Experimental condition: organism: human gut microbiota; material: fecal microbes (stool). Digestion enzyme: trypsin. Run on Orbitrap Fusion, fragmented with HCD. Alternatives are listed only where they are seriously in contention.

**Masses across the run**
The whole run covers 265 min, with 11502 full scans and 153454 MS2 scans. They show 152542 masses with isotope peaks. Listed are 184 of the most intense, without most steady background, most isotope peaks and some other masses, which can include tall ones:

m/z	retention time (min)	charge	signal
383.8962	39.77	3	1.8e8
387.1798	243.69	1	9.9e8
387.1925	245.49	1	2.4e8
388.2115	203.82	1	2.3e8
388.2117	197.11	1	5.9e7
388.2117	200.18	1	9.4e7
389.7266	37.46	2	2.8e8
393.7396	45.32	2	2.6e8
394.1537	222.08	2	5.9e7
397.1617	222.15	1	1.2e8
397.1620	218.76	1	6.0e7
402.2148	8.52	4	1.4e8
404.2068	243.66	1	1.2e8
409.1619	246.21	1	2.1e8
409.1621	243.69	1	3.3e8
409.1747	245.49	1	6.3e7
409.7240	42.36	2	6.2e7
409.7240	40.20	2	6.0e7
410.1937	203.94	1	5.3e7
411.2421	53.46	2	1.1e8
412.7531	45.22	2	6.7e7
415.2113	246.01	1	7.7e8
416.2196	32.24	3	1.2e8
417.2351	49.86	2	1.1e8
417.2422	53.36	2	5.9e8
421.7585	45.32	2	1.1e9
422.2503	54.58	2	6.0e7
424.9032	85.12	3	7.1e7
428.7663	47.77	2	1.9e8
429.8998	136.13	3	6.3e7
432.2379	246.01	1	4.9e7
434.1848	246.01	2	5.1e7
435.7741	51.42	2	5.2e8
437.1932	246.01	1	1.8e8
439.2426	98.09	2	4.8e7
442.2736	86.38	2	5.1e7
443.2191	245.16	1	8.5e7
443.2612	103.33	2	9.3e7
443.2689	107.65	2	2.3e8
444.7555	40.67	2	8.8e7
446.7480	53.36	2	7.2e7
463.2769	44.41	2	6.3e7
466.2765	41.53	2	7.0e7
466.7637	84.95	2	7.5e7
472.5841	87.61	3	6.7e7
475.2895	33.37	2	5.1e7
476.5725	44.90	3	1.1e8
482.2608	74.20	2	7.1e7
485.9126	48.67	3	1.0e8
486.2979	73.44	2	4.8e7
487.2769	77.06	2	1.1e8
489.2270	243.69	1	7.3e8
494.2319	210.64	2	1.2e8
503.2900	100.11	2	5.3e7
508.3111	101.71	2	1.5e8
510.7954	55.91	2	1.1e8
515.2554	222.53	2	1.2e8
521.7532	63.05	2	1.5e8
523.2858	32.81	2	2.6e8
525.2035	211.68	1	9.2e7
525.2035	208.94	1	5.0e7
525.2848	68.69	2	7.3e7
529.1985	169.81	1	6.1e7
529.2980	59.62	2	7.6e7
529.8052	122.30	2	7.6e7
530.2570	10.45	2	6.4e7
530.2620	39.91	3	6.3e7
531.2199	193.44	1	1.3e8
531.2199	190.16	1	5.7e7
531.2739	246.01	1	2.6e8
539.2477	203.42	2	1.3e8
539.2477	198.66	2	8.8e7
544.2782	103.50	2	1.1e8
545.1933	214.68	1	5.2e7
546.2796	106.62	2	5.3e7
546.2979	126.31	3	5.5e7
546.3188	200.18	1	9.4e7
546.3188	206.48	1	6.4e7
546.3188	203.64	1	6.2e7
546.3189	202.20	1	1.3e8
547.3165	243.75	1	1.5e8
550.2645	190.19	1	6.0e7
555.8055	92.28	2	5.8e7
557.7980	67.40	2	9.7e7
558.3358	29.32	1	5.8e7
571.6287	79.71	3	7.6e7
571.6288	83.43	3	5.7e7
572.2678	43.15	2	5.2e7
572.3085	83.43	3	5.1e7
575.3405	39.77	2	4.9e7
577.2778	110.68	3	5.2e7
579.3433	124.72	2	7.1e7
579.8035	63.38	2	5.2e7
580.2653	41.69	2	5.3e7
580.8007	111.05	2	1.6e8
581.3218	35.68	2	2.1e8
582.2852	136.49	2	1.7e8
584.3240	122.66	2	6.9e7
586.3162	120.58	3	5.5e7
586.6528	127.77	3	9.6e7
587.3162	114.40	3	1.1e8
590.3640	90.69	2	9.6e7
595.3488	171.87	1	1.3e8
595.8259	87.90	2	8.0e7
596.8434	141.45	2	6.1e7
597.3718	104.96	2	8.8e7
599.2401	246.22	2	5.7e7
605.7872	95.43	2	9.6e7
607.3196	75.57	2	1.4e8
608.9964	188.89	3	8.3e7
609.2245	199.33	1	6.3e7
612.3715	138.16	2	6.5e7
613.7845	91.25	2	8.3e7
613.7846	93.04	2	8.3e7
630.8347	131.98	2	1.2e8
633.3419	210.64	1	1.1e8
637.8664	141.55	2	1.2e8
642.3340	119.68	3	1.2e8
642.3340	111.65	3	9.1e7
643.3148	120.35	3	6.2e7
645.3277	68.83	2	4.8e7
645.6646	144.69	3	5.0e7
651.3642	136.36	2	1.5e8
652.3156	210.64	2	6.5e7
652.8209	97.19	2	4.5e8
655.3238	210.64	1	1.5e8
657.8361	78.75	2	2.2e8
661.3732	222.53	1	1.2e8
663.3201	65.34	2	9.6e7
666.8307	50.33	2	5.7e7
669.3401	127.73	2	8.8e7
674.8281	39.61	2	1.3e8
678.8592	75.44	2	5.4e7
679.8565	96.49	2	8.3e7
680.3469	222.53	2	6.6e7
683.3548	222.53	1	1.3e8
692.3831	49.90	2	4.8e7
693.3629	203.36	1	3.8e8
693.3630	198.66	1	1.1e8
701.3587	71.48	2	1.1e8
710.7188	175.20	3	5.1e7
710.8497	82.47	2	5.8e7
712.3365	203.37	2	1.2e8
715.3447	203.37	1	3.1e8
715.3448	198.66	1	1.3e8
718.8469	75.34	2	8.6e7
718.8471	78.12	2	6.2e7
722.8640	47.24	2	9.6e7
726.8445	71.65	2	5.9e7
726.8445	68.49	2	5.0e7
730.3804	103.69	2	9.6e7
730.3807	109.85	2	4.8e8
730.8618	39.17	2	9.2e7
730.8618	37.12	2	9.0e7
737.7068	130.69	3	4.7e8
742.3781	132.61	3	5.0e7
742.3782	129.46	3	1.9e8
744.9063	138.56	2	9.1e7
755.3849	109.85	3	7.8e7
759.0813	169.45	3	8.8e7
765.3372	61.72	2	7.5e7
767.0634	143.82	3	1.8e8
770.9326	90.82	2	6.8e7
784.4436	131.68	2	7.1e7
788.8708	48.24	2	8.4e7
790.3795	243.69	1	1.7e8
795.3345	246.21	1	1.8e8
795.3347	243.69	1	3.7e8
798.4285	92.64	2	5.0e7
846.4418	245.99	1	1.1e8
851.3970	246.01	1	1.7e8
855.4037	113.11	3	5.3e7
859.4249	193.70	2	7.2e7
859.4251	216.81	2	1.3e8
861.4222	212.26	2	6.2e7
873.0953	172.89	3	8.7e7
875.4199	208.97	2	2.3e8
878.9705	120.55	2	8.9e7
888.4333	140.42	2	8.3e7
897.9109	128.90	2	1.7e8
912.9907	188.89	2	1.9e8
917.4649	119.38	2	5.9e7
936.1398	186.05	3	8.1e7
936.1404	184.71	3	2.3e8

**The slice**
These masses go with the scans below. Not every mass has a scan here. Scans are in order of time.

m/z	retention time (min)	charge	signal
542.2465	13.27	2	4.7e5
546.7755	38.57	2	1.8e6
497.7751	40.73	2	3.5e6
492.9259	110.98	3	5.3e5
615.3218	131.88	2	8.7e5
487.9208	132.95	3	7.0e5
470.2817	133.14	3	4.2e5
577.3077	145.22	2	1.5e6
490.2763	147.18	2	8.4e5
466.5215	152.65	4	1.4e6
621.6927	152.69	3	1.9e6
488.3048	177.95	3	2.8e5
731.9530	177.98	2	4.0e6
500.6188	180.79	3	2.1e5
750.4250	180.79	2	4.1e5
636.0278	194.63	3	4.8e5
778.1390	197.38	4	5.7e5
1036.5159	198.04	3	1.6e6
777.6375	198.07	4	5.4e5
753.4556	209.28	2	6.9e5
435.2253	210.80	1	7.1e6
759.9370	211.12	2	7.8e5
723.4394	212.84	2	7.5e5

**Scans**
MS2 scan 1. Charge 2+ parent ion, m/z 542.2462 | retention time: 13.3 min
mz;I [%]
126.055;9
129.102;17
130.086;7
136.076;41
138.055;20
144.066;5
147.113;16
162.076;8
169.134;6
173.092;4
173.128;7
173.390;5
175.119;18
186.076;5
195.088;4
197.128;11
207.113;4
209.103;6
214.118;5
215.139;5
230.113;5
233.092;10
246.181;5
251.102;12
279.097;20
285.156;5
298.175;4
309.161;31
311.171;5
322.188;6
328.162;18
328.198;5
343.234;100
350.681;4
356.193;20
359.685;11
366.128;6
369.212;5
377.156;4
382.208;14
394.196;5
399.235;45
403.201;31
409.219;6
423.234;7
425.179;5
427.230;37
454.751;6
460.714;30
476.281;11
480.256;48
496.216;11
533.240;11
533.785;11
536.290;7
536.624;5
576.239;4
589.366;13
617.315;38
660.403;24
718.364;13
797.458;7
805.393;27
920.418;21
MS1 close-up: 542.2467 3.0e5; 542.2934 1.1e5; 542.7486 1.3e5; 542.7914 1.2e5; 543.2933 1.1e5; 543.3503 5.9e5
Plausible peptides: {"YDSTHGTFR": "99%"}
Peak identities:
136.076  imm. Y
175.119  y1
195.088  int(HG)
251.102  a2
279.097  b2
309.161  y5++
322.188  y2
350.681  y6-H2O++
359.685  y6++
366.128  b3
394.196  y7-H2O++
403.201  y7++
423.234  y3
460.714  y8++
480.256  y4
533.240  precursor-H2O++
617.315  y5
718.364  y6
805.393  y7
920.418  y8

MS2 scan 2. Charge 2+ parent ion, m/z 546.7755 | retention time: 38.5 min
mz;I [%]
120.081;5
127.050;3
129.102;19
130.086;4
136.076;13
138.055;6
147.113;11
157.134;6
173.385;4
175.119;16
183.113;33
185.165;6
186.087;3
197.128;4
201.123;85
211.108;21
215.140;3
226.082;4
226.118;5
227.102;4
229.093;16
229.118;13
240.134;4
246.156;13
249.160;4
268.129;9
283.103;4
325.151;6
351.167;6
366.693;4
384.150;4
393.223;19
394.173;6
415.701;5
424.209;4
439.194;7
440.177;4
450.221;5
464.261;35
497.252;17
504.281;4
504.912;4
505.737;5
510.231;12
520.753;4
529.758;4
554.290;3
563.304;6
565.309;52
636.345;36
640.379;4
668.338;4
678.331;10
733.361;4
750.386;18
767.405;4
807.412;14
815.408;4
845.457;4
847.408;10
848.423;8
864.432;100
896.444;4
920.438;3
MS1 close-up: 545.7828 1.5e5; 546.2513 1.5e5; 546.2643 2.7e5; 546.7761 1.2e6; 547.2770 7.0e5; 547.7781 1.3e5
Plausible peptides: {"EVGGNATAFAR": "99%"}
Peak identities:
120.081  imm. F
175.119  y1
186.087  int(NA)
201.123  a2
211.108  b2-H2O
229.093  int(GGN)
229.118  b2
246.156  y2
268.129  b3-H2O
325.151  b4-H2O
366.693  y7-H2O++
393.223  y3
424.209  y9-NH3++
439.194  b5-H2O
440.177  b5-NH3
464.261  y4
510.231  b6-H2O
565.309  y5
636.345  y6
733.361  y7-NH3
750.386  y7
807.412  y8
864.432  y9

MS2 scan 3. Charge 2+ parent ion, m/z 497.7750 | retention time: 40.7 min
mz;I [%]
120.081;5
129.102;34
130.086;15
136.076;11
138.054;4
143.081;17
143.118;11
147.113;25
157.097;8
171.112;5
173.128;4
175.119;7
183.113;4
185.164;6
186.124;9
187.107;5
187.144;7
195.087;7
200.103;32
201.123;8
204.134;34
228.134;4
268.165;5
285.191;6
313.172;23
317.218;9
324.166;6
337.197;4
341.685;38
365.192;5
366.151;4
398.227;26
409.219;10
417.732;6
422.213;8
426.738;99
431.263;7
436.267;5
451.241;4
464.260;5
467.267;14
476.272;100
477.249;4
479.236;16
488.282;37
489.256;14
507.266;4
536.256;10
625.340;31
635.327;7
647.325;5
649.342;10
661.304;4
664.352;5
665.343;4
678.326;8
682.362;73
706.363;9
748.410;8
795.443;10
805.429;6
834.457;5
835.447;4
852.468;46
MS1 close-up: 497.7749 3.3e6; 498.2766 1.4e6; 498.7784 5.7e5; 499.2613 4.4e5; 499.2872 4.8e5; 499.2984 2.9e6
Plausible peptides: {"[+43.0058]-VGLGHGNLGK": "90%"}
Peak identities:
129.102  y1-H2O
130.086  y1-NH3
143.081  b1
143.118  int(GL-CO)
147.113  y1
171.112  int(GL)
186.124  y2-H2O
187.107  y2-NH3
195.087  int(GH)
200.103  b2
204.134  y2
228.134  int(NL)
285.191  a3
313.172  y6++
317.218  y3
341.685  y7++
365.192  int(GLGH)
366.151  int(GHGN)
398.227  y8++
422.213  int(HGNL)
426.738  y9++
431.263  y4
488.282  y5
507.266  b5
625.340  y6
661.304  b7-NH3
665.343  y7-NH3
678.326  b7
682.362  y7
795.443  y8
835.447  y9-NH3
852.468  y9

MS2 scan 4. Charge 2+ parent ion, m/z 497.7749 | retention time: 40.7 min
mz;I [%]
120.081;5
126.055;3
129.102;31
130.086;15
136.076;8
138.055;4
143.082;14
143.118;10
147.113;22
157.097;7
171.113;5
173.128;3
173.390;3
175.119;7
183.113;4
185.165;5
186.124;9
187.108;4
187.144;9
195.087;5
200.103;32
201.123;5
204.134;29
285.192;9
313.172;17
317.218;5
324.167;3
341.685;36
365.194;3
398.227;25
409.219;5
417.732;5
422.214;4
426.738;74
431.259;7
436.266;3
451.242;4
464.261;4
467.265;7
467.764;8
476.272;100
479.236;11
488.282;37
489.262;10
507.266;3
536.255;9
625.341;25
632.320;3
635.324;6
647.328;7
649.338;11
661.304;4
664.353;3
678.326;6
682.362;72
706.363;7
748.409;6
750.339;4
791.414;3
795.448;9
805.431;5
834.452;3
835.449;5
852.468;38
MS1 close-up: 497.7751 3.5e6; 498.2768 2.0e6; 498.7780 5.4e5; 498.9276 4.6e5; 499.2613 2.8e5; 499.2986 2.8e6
The same precursor as scan 3 and at about the same time. Shared peaks include that scan's y6, y6++, y7, y7++, y8, y8++, y9 and y9++.
Plausible peptides: {"[+43.0058]-VGLGHGNLGK": "85%"}
Peak identities:
129.102  y1-H2O
130.086  y1-NH3
143.082  b1
143.118  int(GL-CO)
147.113  y1
171.113  int(GL)
186.124  y2-H2O
187.108  y2-NH3
195.087  int(GH)
200.103  b2
204.134  y2
285.192  a3
313.172  y6++
317.218  y3
341.685  y7++
365.194  int(GLGH)
398.227  y8++
422.214  int(HGNL)
426.738  y9++
431.259  y4
488.282  y5
489.262  precursor-NH3++
507.266  b5
625.341  y6
661.304  b7-NH3
678.326  b7
682.362  y7
791.414  b8
795.448  y8
835.449  y9-NH3
852.468  y9

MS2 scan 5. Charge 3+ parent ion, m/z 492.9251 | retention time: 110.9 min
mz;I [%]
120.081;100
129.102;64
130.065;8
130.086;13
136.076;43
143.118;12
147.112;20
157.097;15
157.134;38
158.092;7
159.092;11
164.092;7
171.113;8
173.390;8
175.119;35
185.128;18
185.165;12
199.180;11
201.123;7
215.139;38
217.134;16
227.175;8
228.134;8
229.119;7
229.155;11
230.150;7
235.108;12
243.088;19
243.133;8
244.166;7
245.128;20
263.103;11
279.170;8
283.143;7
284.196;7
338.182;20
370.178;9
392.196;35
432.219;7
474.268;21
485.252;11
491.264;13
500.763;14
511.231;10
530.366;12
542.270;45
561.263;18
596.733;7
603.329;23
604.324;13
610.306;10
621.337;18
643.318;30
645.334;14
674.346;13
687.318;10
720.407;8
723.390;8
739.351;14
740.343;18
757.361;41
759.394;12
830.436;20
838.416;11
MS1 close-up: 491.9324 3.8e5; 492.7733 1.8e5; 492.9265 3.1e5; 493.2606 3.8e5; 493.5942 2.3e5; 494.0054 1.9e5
Plausible peptides: {"KTPFFVNTGFYR": "99%"}
Peak identities:
120.081  imm. F
136.076  imm. Y
158.092  y1-NH3
175.119  y1
217.134  int(PF-CO)
230.150  b2
245.128  int(PF)
338.182  y2
370.178  y6-H2O++
392.196  int(PFF)
474.268  b4
485.252  y3
491.264  int(PFFV)
542.270  y4
603.329  b5-H2O
621.337  b5
643.318  y5
720.407  b6
739.351  y6-H2O
740.343  y6-NH3
757.361  y6
838.416  y7-H2O

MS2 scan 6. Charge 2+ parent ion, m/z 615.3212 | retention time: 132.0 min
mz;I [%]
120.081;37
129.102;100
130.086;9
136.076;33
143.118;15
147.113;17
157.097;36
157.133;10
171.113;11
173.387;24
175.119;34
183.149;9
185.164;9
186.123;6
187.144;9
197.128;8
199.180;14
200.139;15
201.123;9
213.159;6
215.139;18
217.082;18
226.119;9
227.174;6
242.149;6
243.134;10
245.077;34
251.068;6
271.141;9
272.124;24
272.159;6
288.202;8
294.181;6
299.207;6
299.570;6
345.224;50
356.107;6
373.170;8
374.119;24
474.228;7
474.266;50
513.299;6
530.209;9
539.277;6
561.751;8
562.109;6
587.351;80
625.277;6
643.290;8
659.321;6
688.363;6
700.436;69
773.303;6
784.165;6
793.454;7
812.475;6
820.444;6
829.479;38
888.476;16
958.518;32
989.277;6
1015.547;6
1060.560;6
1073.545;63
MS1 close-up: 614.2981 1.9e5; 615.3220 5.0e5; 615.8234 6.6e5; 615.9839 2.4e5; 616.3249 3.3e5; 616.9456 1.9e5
Plausible peptides: {"GVDEEIIEGLR": "99%"}
Peak identities:
129.102  a2
143.118  int(GL-CO)
157.097  b2
171.113  int(GL)
175.119  y1
199.180  int(II-CO)
215.139  int(EI-CO)
217.082  int(DE-CO)
227.174  int(II)
243.134  int(EI)
245.077  int(DE)
272.124  b3
288.202  y2
294.181  y5++
345.224  y3
356.107  int(DEE-H2O)
374.119  int(DEE)
474.266  y4
530.209  b5
587.351  y5
625.277  b6-H2O
643.290  b6
700.436  y6
829.479  y7
958.518  y8
1073.545  y9

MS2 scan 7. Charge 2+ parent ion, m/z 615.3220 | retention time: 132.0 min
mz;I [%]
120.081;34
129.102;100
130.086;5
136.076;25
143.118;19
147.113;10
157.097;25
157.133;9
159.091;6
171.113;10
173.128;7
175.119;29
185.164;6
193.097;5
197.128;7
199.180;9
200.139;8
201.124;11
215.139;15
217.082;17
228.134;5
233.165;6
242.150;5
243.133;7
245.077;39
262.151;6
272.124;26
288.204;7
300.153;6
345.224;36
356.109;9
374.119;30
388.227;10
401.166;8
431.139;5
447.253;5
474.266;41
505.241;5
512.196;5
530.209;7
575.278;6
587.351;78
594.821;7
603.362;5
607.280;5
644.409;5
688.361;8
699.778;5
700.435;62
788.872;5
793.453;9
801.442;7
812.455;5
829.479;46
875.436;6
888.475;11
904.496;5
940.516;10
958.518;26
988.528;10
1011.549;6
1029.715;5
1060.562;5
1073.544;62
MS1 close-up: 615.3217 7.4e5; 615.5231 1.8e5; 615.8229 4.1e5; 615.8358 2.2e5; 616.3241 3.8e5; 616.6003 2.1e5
The same precursor as scan 6 and at about the same time. Recurring here: that scan's y2, y3, y4, y5, y6, y7, y8 and y9.
Plausible peptides: {"GVDEEIIEGLR": "99%"}
Peak identities:
129.102  a2
143.118  int(GL-CO)
157.097  b2
171.113  int(GL)
175.119  y1
215.139  int(EI-CO)
217.082  int(DE-CO)
243.133  int(EI)
245.077  int(DE)
272.124  b3
288.204  y2
300.153  int(IEG)
345.224  y3
356.109  int(DEE-H2O)
374.119  int(DEE)
401.166  b4
474.266  y4
512.196  b5-H2O
530.209  b5
587.351  y5
700.435  y6
812.455  y7-NH3
829.479  y7
940.516  y8-H2O
958.518  y8
1073.544  y9

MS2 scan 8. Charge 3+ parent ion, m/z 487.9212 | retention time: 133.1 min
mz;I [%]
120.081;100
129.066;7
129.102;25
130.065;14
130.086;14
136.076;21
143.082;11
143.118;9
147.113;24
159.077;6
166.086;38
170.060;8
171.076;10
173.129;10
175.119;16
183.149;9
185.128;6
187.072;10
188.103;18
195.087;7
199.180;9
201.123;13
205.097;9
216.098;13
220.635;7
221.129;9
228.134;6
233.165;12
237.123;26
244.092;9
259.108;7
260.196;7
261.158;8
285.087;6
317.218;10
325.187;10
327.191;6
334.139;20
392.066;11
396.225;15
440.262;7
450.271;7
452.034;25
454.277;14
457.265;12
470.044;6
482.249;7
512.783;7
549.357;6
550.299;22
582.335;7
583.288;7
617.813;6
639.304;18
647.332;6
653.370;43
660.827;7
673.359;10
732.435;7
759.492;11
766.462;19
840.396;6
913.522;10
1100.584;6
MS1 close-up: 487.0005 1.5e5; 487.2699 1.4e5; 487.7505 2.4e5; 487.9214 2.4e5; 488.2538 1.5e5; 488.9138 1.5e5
Plausible peptides: {"NTFGEFLAQHGLK": "99%"}
Peak identities:
120.081  imm. F
129.102  y1-H2O
130.086  y1-NH3
147.113  y1
188.103  a2
216.098  b2
260.196  y2
317.218  y3
327.191  y6++
334.139  int(FGE)
454.277  y4
457.265  y8++
482.249  precursor-NH3+++
512.783  y9-H2O++
550.299  y10++
582.335  y5
653.370  y6
766.462  y7
913.522  y8

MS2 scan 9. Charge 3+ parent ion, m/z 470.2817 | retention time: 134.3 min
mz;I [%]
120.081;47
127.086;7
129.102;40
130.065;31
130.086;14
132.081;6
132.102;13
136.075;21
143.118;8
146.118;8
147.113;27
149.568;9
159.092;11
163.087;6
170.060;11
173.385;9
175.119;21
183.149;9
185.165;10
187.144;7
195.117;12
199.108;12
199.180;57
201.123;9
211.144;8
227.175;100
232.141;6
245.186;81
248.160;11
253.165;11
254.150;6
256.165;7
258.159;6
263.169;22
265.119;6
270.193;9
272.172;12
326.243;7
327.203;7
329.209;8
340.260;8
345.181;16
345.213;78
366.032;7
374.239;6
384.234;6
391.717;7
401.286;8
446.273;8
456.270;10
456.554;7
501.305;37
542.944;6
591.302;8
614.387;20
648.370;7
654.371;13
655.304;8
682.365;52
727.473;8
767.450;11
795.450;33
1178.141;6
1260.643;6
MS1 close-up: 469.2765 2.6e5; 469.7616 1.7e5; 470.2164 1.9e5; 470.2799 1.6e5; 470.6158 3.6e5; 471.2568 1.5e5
Plausible peptides: {"LRWPELIGVPTK": "99%"}
Peak identities:
127.086  b2-NH3++
129.102  y1-H2O
130.086  y1-NH3
147.113  y1
159.092  imm. W
248.160  y2
253.165  b2-NH3
254.150  int(GVP)
270.193  b2
327.203  y3-H2O
345.213  y3
456.270  b3
501.305  y5
614.387  y6
648.370  y11++
654.371  a5
682.365  b5
727.473  y7
767.450  a6
795.450  b6

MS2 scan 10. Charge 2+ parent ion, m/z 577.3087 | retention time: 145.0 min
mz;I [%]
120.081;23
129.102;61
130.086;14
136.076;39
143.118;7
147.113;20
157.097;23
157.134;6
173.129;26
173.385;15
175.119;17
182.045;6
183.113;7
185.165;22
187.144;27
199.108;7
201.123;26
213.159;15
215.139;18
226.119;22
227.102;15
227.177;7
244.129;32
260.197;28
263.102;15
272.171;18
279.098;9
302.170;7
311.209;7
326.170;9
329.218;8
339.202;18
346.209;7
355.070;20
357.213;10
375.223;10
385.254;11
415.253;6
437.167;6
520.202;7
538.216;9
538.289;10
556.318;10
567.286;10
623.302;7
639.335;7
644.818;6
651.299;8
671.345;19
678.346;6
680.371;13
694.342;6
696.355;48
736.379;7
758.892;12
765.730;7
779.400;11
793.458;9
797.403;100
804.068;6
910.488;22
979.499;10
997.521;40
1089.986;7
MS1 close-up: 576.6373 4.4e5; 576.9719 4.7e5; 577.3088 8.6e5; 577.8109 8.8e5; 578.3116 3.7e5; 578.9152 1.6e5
Plausible peptides: {"[+43.0058]-LSITGTYDLK": "85%"}
Peak identities:
129.102  a1
130.086  y1-NH3
136.076  imm. Y
147.113  y1
157.097  b1
173.129  int(SI-CO)
183.113  int(SI-H2O)
187.144  int(IT-CO)
201.123  int(SI)
215.139  int(IT)
226.119  b2-H2O
244.129  b2
260.197  y2
279.098  int(YD)
302.170  int(SIT)
329.218  a3
339.202  b3-H2O
357.213  b3
375.223  y3
437.167  int(GTYD)
538.289  y4
639.335  y5
678.346  y6-H2O
696.355  y6
779.400  b7
797.403  y7
910.488  y8
997.521  y9

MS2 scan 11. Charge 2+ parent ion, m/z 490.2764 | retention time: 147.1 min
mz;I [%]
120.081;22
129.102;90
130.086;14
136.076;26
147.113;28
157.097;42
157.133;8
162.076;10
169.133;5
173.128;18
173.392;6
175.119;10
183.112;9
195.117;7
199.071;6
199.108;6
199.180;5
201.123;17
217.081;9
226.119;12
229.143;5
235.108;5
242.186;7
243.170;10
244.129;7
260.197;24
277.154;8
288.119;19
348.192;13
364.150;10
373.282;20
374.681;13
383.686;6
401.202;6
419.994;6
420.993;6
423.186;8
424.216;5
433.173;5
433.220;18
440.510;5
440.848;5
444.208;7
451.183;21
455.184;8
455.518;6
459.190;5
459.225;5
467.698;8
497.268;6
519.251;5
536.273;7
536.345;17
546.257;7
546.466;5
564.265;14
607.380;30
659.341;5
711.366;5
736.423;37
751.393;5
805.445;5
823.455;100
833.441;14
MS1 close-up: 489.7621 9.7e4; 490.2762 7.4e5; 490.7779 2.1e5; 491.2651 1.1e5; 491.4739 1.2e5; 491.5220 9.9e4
Plausible peptides: {"[+43.0058]-LSEFSLLK": "90%"}
Peak identities:
120.081  imm. F
129.102  a1
130.086  y1-NH3
147.113  y1
157.097  b1
173.128  int(SL-CO)
183.112  int(SL-H2O)
199.071  int(SE-H2O)
201.123  int(SL)
217.081  int(SE)
226.119  b2-H2O
235.108  int(FS)
242.186  y2-H2O
243.170  y2-NH3
244.129  b2
260.197  y2
348.192  int(FSL)
364.150  int(SEF)
373.282  y3
451.183  int(SEFS)
607.380  y5
736.423  y6
805.445  y7-H2O
823.455  y7
833.441  b7

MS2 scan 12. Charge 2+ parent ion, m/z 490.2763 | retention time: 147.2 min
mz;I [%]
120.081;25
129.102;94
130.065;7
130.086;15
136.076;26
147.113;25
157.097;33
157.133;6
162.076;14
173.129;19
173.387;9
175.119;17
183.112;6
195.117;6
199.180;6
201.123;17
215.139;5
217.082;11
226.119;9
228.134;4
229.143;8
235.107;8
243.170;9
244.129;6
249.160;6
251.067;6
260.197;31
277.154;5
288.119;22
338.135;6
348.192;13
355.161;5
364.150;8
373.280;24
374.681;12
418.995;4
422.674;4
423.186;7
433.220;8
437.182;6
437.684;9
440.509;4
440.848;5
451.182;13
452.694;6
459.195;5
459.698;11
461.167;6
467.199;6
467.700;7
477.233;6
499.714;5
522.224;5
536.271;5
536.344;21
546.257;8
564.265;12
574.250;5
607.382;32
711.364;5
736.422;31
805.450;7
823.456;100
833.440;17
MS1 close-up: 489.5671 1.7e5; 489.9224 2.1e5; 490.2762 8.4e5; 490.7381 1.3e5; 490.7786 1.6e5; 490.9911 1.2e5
Same precursor as scan 11 and at about the same time. The peaks in common include that scan's b2, b7, y1, y2, y3, y5, y6 and y7.
Plausible peptides: {"[+43.0058]-LSEFSLLK": "85%"}
Peak identities:
120.081  imm. F
129.102  a1
130.086  y1-NH3
147.113  y1
157.097  b1
173.129  int(SL-CO)
183.112  int(SL-H2O)
201.123  int(SL)
217.082  int(SE)
226.119  b2-H2O
235.107  int(FS)
243.170  y2-NH3
244.129  b2
260.197  y2
348.192  int(FSL)
355.161  b3-H2O
364.150  int(SEF)
373.280  y3
451.182  int(SEFS)
477.233  int(EFSL)
607.382  y5
736.422  y6
805.450  y7-H2O
823.456  y7
833.440  b7

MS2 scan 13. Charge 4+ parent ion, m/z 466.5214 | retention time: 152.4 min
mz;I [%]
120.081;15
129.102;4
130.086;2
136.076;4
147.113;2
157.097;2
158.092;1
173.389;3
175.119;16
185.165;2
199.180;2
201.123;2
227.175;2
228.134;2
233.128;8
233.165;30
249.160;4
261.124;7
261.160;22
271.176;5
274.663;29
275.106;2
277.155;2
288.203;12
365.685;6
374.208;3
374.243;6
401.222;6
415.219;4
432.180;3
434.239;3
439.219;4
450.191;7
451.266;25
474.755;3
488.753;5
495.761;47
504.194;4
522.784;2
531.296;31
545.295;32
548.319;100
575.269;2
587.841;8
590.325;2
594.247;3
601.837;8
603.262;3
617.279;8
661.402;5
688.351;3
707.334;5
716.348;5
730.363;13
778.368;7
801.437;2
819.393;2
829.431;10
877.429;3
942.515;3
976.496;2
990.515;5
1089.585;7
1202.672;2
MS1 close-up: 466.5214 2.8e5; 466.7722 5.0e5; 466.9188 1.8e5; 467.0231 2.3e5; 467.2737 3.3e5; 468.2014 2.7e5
Plausible peptides: {"LFILNHHDVLIPYLR": "50%", "LFILNHHDVIIPYLR": "50%"}
Peak identities under the best match:
120.081  imm. F
136.076  imm. Y
158.092  y1-NH3
175.119  y1
199.180  int(IL-CO)
227.175  int(IL)
228.134  int(LN)
233.128  int(PY-CO)
233.165  a2
249.160  int(YL-CO)
261.124  int(PY)
261.160  b2
271.176  y2-NH3
274.663  y4++
277.155  int(YL)
288.203  y2
374.208  int(IPY)
374.243  b3
434.239  y3-NH3
451.266  y3
495.761  b8++
504.194  int(NHHD)
531.296  y4-NH3
545.295  b9++
548.319  y4
601.837  b10++
661.402  y5
990.515  b8
1089.585  b9
1202.672  b10

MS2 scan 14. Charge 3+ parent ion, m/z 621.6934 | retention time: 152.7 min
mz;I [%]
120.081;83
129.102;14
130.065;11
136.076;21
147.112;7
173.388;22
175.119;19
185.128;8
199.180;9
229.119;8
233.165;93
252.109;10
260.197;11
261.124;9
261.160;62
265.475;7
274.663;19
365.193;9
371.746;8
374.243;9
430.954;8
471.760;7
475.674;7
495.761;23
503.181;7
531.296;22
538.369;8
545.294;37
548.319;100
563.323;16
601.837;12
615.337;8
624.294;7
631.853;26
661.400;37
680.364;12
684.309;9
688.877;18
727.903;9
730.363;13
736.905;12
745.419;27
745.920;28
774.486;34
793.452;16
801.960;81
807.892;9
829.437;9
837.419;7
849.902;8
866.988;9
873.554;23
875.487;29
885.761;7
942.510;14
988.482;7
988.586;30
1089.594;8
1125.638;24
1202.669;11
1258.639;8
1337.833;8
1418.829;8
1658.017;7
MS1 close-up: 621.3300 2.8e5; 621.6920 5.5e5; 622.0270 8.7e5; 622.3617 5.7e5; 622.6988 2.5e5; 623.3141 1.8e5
Plausible peptides: {"LFILNHHDVLIPYLR": "50%", "LFILNHHDVIIPYLR": "50%"}
Peak identities under the best match:
120.081  imm. F
136.076  imm. Y
175.119  y1
233.165  a2
252.109  int(NH)
261.124  int(PY)
261.160  b2
274.663  y4++
365.193  int(LNH)
374.243  b3
495.761  b8++
531.296  y4-NH3
545.294  b9++
548.319  y4
563.323  y9++
601.837  b10++
631.853  y10++
661.400  y5
680.364  y11-NH3++
688.877  y11++
736.905  y12-NH3++
745.419  y12++
745.920  y12++ iso1
774.486  y6
793.452  y13-NH3++
801.960  y13++
866.988  y14-NH3++
873.554  y7
875.487  b7
988.586  y8
1089.594  b9
1125.638  y9
1202.669  b10

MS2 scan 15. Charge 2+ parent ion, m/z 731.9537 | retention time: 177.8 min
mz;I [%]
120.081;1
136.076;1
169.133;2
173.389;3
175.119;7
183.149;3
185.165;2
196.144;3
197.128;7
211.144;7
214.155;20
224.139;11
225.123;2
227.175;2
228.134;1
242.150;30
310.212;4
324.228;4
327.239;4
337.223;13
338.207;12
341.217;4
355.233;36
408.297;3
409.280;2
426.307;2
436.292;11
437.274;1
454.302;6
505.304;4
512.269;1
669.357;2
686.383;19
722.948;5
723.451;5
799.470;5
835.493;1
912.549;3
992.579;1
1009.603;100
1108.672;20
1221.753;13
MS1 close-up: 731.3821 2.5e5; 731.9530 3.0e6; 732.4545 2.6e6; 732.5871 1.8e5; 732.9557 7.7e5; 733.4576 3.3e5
Plausible peptides: {"QLIVPLIPSIVDR": "99%"}
Peak identities:
169.133  int(VP-CO)
175.119  y1
183.149  int(PL-CO)
197.128  int(VP)
211.144  int(PL)
214.155  a2
224.139  b2-H2O
225.123  b2-NH3
227.175  int(LI)
242.150  b2
310.212  int(IVP)
324.228  int(PLI)
327.239  a3
337.223  b3-H2O
338.207  b3-NH3
355.233  b3
426.307  a4
436.292  b4-H2O
437.274  b4-NH3
454.302  b4
505.304  y9++
512.269  int(PSIVD)
669.357  y6-NH3
686.383  y6
722.948  precursor-H2O++
723.451  precursor-H2O++ iso1
799.470  y7
912.549  y8
992.579  y9-NH3
1009.603  y9
1108.672  y10
1221.753  y11

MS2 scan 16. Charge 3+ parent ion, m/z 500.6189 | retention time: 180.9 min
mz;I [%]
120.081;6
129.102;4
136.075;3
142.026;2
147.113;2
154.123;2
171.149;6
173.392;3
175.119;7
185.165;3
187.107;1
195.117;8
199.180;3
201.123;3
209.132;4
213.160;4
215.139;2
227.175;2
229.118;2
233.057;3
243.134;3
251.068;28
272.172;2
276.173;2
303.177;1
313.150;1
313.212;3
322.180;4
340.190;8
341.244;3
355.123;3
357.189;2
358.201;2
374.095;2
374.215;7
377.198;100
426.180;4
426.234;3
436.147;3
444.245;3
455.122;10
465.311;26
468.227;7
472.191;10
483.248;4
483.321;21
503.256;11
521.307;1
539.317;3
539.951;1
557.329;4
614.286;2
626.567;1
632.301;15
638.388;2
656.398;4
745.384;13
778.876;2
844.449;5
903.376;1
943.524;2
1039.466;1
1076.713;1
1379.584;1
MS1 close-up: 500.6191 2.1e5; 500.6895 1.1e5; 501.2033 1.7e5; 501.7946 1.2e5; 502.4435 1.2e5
Plausible peptides: {"SGSVLLVVLEEAQR": "99%"}
Peak identities:
175.119  y1
303.177  y2
313.150  b4-H2O
357.189  y3-NH3
374.215  y3
426.234  b5-H2O
444.245  b5
503.256  y4
539.317  b6-H2O
557.329  b6
614.286  y5-H2O
632.301  y5
638.388  b7-H2O
656.398  b7
745.384  y6
844.449  y7
943.524  y8

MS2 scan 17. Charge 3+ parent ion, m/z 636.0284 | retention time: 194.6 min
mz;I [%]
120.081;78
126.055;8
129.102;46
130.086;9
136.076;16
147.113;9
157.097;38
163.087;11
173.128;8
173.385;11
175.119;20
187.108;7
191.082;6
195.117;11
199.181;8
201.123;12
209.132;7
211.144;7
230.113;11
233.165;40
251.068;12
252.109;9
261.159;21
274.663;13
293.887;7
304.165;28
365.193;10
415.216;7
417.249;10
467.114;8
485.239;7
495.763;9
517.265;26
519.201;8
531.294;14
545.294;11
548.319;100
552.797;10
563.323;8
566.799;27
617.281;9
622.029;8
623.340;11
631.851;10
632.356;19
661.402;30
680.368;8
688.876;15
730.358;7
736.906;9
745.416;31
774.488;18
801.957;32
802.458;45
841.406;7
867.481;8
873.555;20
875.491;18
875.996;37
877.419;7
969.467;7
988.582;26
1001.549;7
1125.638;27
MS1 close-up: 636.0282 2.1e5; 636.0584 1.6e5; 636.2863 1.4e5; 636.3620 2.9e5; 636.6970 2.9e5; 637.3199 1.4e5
Plausible peptides: {"[+43.0058]-LFILNHHDVLIPYLR": "45%", "[+43.0058]-LFILNHHDVIIPYLR": "45%"}
Peak identities under the best match:
120.081  imm. F
129.102  a1
136.076  imm. Y
157.097  b1
175.119  y1
211.144  int(IP)
233.165  int(FI-CO)
252.109  int(NH)
261.159  int(FI)
274.663  y4++
304.165  b2
365.193  int(LNH)
417.249  b3
517.265  b8++
531.294  y4-NH3
548.319  y4
563.323  y9++
566.799  b9++
623.340  b10++
631.851  y10++
661.402  y5
680.368  y11-NH3++
688.876  y11++
736.906  y12-NH3++
745.416  y12++
774.488  y6
801.957  y13++
802.458  y13++ iso1
873.555  y7
875.491  y14++
988.582  y8
1125.638  y9

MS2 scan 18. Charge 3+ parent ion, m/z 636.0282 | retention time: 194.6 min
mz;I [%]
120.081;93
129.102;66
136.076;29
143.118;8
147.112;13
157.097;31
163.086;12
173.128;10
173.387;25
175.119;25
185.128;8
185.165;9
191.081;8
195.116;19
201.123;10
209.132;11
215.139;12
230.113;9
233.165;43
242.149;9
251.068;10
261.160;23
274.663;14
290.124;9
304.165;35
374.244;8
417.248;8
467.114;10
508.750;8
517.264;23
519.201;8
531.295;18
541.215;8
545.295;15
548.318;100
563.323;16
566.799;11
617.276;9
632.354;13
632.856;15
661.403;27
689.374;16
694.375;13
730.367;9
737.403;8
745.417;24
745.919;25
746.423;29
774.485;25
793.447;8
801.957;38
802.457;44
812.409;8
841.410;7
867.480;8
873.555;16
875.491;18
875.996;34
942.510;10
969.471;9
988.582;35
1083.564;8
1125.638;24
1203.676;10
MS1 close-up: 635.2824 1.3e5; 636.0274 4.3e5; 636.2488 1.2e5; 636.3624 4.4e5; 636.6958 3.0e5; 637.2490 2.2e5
Plausible peptides: {"[+43.0058]-LFILNHHDVLIPYLR": "45%", "[+43.0058]-LFILNHHDVIIPYLR": "45%"}
Peak identities under the best match:
120.081  imm. F
129.102  a1
136.076  imm. Y
157.097  b1
175.119  y1
233.165  int(FI-CO)
261.160  int(FI)
274.663  y4++
304.165  b2
374.244  int(FIL)
417.248  b3
508.750  b8-NH3++
517.264  b8++
531.295  y4-NH3
548.318  y4
563.323  y9++
566.799  b9++
661.403  y5
745.417  y12++
745.919  y12++ iso1
746.423  y12++ iso2
774.485  y6
793.447  y13-NH3++
801.957  y13++
802.457  y13++ iso1
873.555  y7
875.491  y14++
875.996  y14++ iso1
988.582  y8
1125.638  y9

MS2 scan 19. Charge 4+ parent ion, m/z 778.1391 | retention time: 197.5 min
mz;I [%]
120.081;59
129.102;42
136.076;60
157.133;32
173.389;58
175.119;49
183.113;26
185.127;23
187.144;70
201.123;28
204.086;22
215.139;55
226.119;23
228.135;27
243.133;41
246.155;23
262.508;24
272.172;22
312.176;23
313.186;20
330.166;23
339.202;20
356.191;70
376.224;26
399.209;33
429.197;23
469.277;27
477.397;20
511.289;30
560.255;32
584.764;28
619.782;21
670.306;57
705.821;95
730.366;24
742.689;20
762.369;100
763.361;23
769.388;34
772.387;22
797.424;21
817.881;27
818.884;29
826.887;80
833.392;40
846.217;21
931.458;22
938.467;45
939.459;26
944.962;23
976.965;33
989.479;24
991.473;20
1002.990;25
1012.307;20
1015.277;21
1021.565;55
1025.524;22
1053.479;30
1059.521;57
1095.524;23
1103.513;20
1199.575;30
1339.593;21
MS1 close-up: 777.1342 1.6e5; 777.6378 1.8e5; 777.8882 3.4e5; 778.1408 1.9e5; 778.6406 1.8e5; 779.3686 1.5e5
Plausible peptides: {"LNQIGSVTETLDAIELATANGYTSM[+15.9949]VSHR via the M+2 peak": "90%"}
Peak identities:
136.076  imm. Y
175.119  y1
228.135  b2
312.176  y2
330.166  int(VTE)
356.191  b3
399.209  y3
429.197  int(DAIE)
469.277  b4
619.782  y11++
670.306  y12++
705.821  y13++
730.366  y14-CH4SO++
762.369  y14++
817.881  y15-H2O++
826.887  y15++
833.392  y7
989.479  y9-CH4SO
1025.524  b10-H2O
1053.479  y9
1339.593  y12

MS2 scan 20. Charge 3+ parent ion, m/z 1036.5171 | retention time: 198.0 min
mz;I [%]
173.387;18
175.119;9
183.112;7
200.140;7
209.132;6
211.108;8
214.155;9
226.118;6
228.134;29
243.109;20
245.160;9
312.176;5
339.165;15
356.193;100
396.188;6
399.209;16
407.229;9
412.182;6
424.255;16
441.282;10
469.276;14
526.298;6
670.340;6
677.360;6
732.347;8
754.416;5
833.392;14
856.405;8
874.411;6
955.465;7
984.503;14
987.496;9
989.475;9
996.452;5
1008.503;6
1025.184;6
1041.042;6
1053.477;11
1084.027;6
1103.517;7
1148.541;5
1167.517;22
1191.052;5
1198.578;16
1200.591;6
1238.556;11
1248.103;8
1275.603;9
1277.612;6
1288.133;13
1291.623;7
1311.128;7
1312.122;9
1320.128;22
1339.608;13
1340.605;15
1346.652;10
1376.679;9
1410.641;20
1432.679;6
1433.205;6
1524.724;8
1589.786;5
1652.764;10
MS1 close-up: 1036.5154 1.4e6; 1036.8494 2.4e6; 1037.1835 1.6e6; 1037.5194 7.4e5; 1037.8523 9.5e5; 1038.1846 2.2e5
Plausible peptides: {"LNQIGSVTETLDAIELATANGYTSM[+15.9949]VSHR": "99%"}
Peak identities:
175.119  y1
200.140  a2
211.108  b2-NH3
228.134  b2
243.109  int(NQ)
312.176  y2
339.165  b3-NH3
356.193  b3
399.209  y3
441.282  a4
469.276  b4
526.298  b5
732.347  y6
833.392  y7
989.475  y9-CH4SO
996.452  y8
1053.477  y9
1103.517  y10-CH4SO
1167.517  y10
1198.578  y22++
1238.556  y11
1248.103  y23++
1275.603  y12-CH4SO
1288.133  y25-CH4SO++
1291.623  y24++
1311.128  y25-H2O++
1320.128  y25++
1339.608  y12
1340.605  y12 iso1
1376.679  y26++
1410.641  y13
1652.764  y15

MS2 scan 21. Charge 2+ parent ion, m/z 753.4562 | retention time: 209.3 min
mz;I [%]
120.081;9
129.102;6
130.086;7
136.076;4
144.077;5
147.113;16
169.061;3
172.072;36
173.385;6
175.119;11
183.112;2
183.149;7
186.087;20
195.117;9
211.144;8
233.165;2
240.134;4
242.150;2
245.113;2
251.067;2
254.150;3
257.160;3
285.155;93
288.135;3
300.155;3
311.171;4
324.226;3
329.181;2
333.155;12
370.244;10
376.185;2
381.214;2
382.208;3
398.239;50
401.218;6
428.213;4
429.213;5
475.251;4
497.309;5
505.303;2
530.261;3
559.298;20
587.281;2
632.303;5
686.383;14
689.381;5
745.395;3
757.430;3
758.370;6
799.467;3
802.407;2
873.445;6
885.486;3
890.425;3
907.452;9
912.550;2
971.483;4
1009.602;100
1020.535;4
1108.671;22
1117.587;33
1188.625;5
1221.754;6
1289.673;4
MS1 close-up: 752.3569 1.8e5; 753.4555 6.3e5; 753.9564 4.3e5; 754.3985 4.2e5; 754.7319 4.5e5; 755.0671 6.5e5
Against scan 15, the neutral mass is about 43.00 Da heavier. The peaks in common include that scan's y1, y6, y7, y8, y9, y9++, y10 and y11. Moved by the same mass: scan 15's b2 to 285.155, b3 to 398.239, b4 to 497.309.
Plausible peptides: {"[+43.0058]-QLIVPLIPSIVDR": "90%"}
Peak identities:
144.077  a1
172.072  b1
175.119  y1
183.149  int(PL-CO)
211.144  int(PL)
257.160  a2
285.155  b2
324.226  int(PLI)
370.244  a3
381.214  b3-NH3
398.239  b3
497.309  b4
505.303  y9++
686.383  y6
799.467  y7
912.550  y8
1009.602  y9
1108.671  y10
1221.754  y11

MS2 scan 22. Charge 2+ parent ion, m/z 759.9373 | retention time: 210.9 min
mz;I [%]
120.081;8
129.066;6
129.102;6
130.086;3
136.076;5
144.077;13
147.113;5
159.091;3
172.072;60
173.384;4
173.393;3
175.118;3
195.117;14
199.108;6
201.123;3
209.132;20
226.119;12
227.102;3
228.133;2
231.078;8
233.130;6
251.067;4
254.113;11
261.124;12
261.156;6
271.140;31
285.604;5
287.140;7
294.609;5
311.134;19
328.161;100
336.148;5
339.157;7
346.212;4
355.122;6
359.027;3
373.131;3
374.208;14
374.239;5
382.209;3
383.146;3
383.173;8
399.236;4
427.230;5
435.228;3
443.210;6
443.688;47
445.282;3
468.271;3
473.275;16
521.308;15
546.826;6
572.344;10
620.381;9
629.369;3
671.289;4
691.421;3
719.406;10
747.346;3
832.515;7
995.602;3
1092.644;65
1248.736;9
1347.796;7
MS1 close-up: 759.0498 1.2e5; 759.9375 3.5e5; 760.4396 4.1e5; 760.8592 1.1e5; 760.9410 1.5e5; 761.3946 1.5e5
Plausible peptides: {"[+43.0058]-QVGVPYIVVFLNK": "90%"}
Peak identities:
120.081  imm. F
129.102  y1-H2O
130.086  y1-NH3
136.076  imm. Y
144.077  a1
147.113  y1
172.072  b1
228.133  int(LN)
233.130  int(PY-CO)
254.113  b2-NH3
261.124  int(PY)
261.156  y2
271.140  b2
311.134  b3-NH3
328.161  b3
346.212  int(VVF)
374.208  int(PYI)
374.239  y3
399.236  a4
427.230  b4
473.275  int(VPYI)
521.308  y4
546.826  y9++
572.344  int(PYIVV)
620.381  y5
1092.644  y9
1248.736  y11
1347.796  y12

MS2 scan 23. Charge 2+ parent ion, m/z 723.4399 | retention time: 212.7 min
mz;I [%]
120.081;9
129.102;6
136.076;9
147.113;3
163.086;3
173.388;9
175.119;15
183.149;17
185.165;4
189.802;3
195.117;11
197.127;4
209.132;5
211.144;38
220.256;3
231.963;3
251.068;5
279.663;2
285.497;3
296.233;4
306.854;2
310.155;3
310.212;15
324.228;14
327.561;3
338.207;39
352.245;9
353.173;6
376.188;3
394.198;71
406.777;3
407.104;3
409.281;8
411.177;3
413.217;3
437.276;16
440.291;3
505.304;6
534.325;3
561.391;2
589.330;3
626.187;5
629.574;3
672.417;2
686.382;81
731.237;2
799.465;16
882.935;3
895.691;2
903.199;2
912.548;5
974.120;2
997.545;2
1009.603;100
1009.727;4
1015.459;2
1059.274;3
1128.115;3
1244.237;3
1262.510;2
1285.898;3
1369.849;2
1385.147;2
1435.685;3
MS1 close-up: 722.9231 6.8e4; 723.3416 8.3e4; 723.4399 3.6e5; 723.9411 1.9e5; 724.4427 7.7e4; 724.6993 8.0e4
Compared with scan 15, this peptide measures about 17.03 Da lighter. The peaks in common include scan 15's y1, y6, y7, y8, y9 and y9++. Moved by the same mass: that scan's b3 to 338.207, b4 to 437.276.
Plausible peptides: {"[-17.0265]-QLIVPLIPSIVDR": "99%"}
Peak identities:
175.119  y1
183.149  int(PL-CO)
197.127  a2
211.144  int(PL)
310.212  a3
324.228  int(PLI)
338.207  b3
409.281  a4
437.276  b4
505.304  y9++
534.325  b5
589.330  y5
686.382  y6
799.465  y7
912.548  y8
1009.603  y9

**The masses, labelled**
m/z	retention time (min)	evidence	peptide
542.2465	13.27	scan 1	YDSTHGTFR
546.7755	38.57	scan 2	EVGGNATAFAR
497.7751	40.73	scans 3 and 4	[+43.0058]-VGLGHGNLGK
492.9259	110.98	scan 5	KTPFFVNTGFYR
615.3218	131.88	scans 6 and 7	GVDEEIIEGLR
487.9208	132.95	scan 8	NTFGEFLAQHGLK
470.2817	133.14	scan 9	LRWPELIGVPTK
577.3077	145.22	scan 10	[+43.0058]-LSITGTYDLK
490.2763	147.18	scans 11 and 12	[+43.0058]-LSEFSLLK
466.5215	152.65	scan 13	LFILNHHDVLIPYLR (I or L uncertain)
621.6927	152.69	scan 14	LFILNHHDVLIPYLR (I or L uncertain)
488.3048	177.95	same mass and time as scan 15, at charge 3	QLIVPLIPSIVDR
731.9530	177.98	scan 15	QLIVPLIPSIVDR
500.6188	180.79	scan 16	SGSVLLVVLEEAQR
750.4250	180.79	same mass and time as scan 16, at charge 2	SGSVLLVVLEEAQR
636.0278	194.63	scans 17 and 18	[+43.0058]-LFILNHHDVLIPYLR (I or L uncertain)
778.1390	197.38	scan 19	LNQIGSVTETLDAIELATANGYTSM[+15.9949]VSHR via the M+2 peak
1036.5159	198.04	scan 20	LNQIGSVTETLDAIELATANGYTSM[+15.9949]VSHR
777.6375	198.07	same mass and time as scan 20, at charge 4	LNQIGSVTETLDAIELATANGYTSM[+15.9949]VSHR
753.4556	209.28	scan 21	[+43.0058]-QLIVPLIPSIVDR
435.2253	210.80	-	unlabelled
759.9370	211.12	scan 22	[+43.0058]-QVGVPYIVVFLNK
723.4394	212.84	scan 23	[-17.0265]-QLIVPLIPSIVDR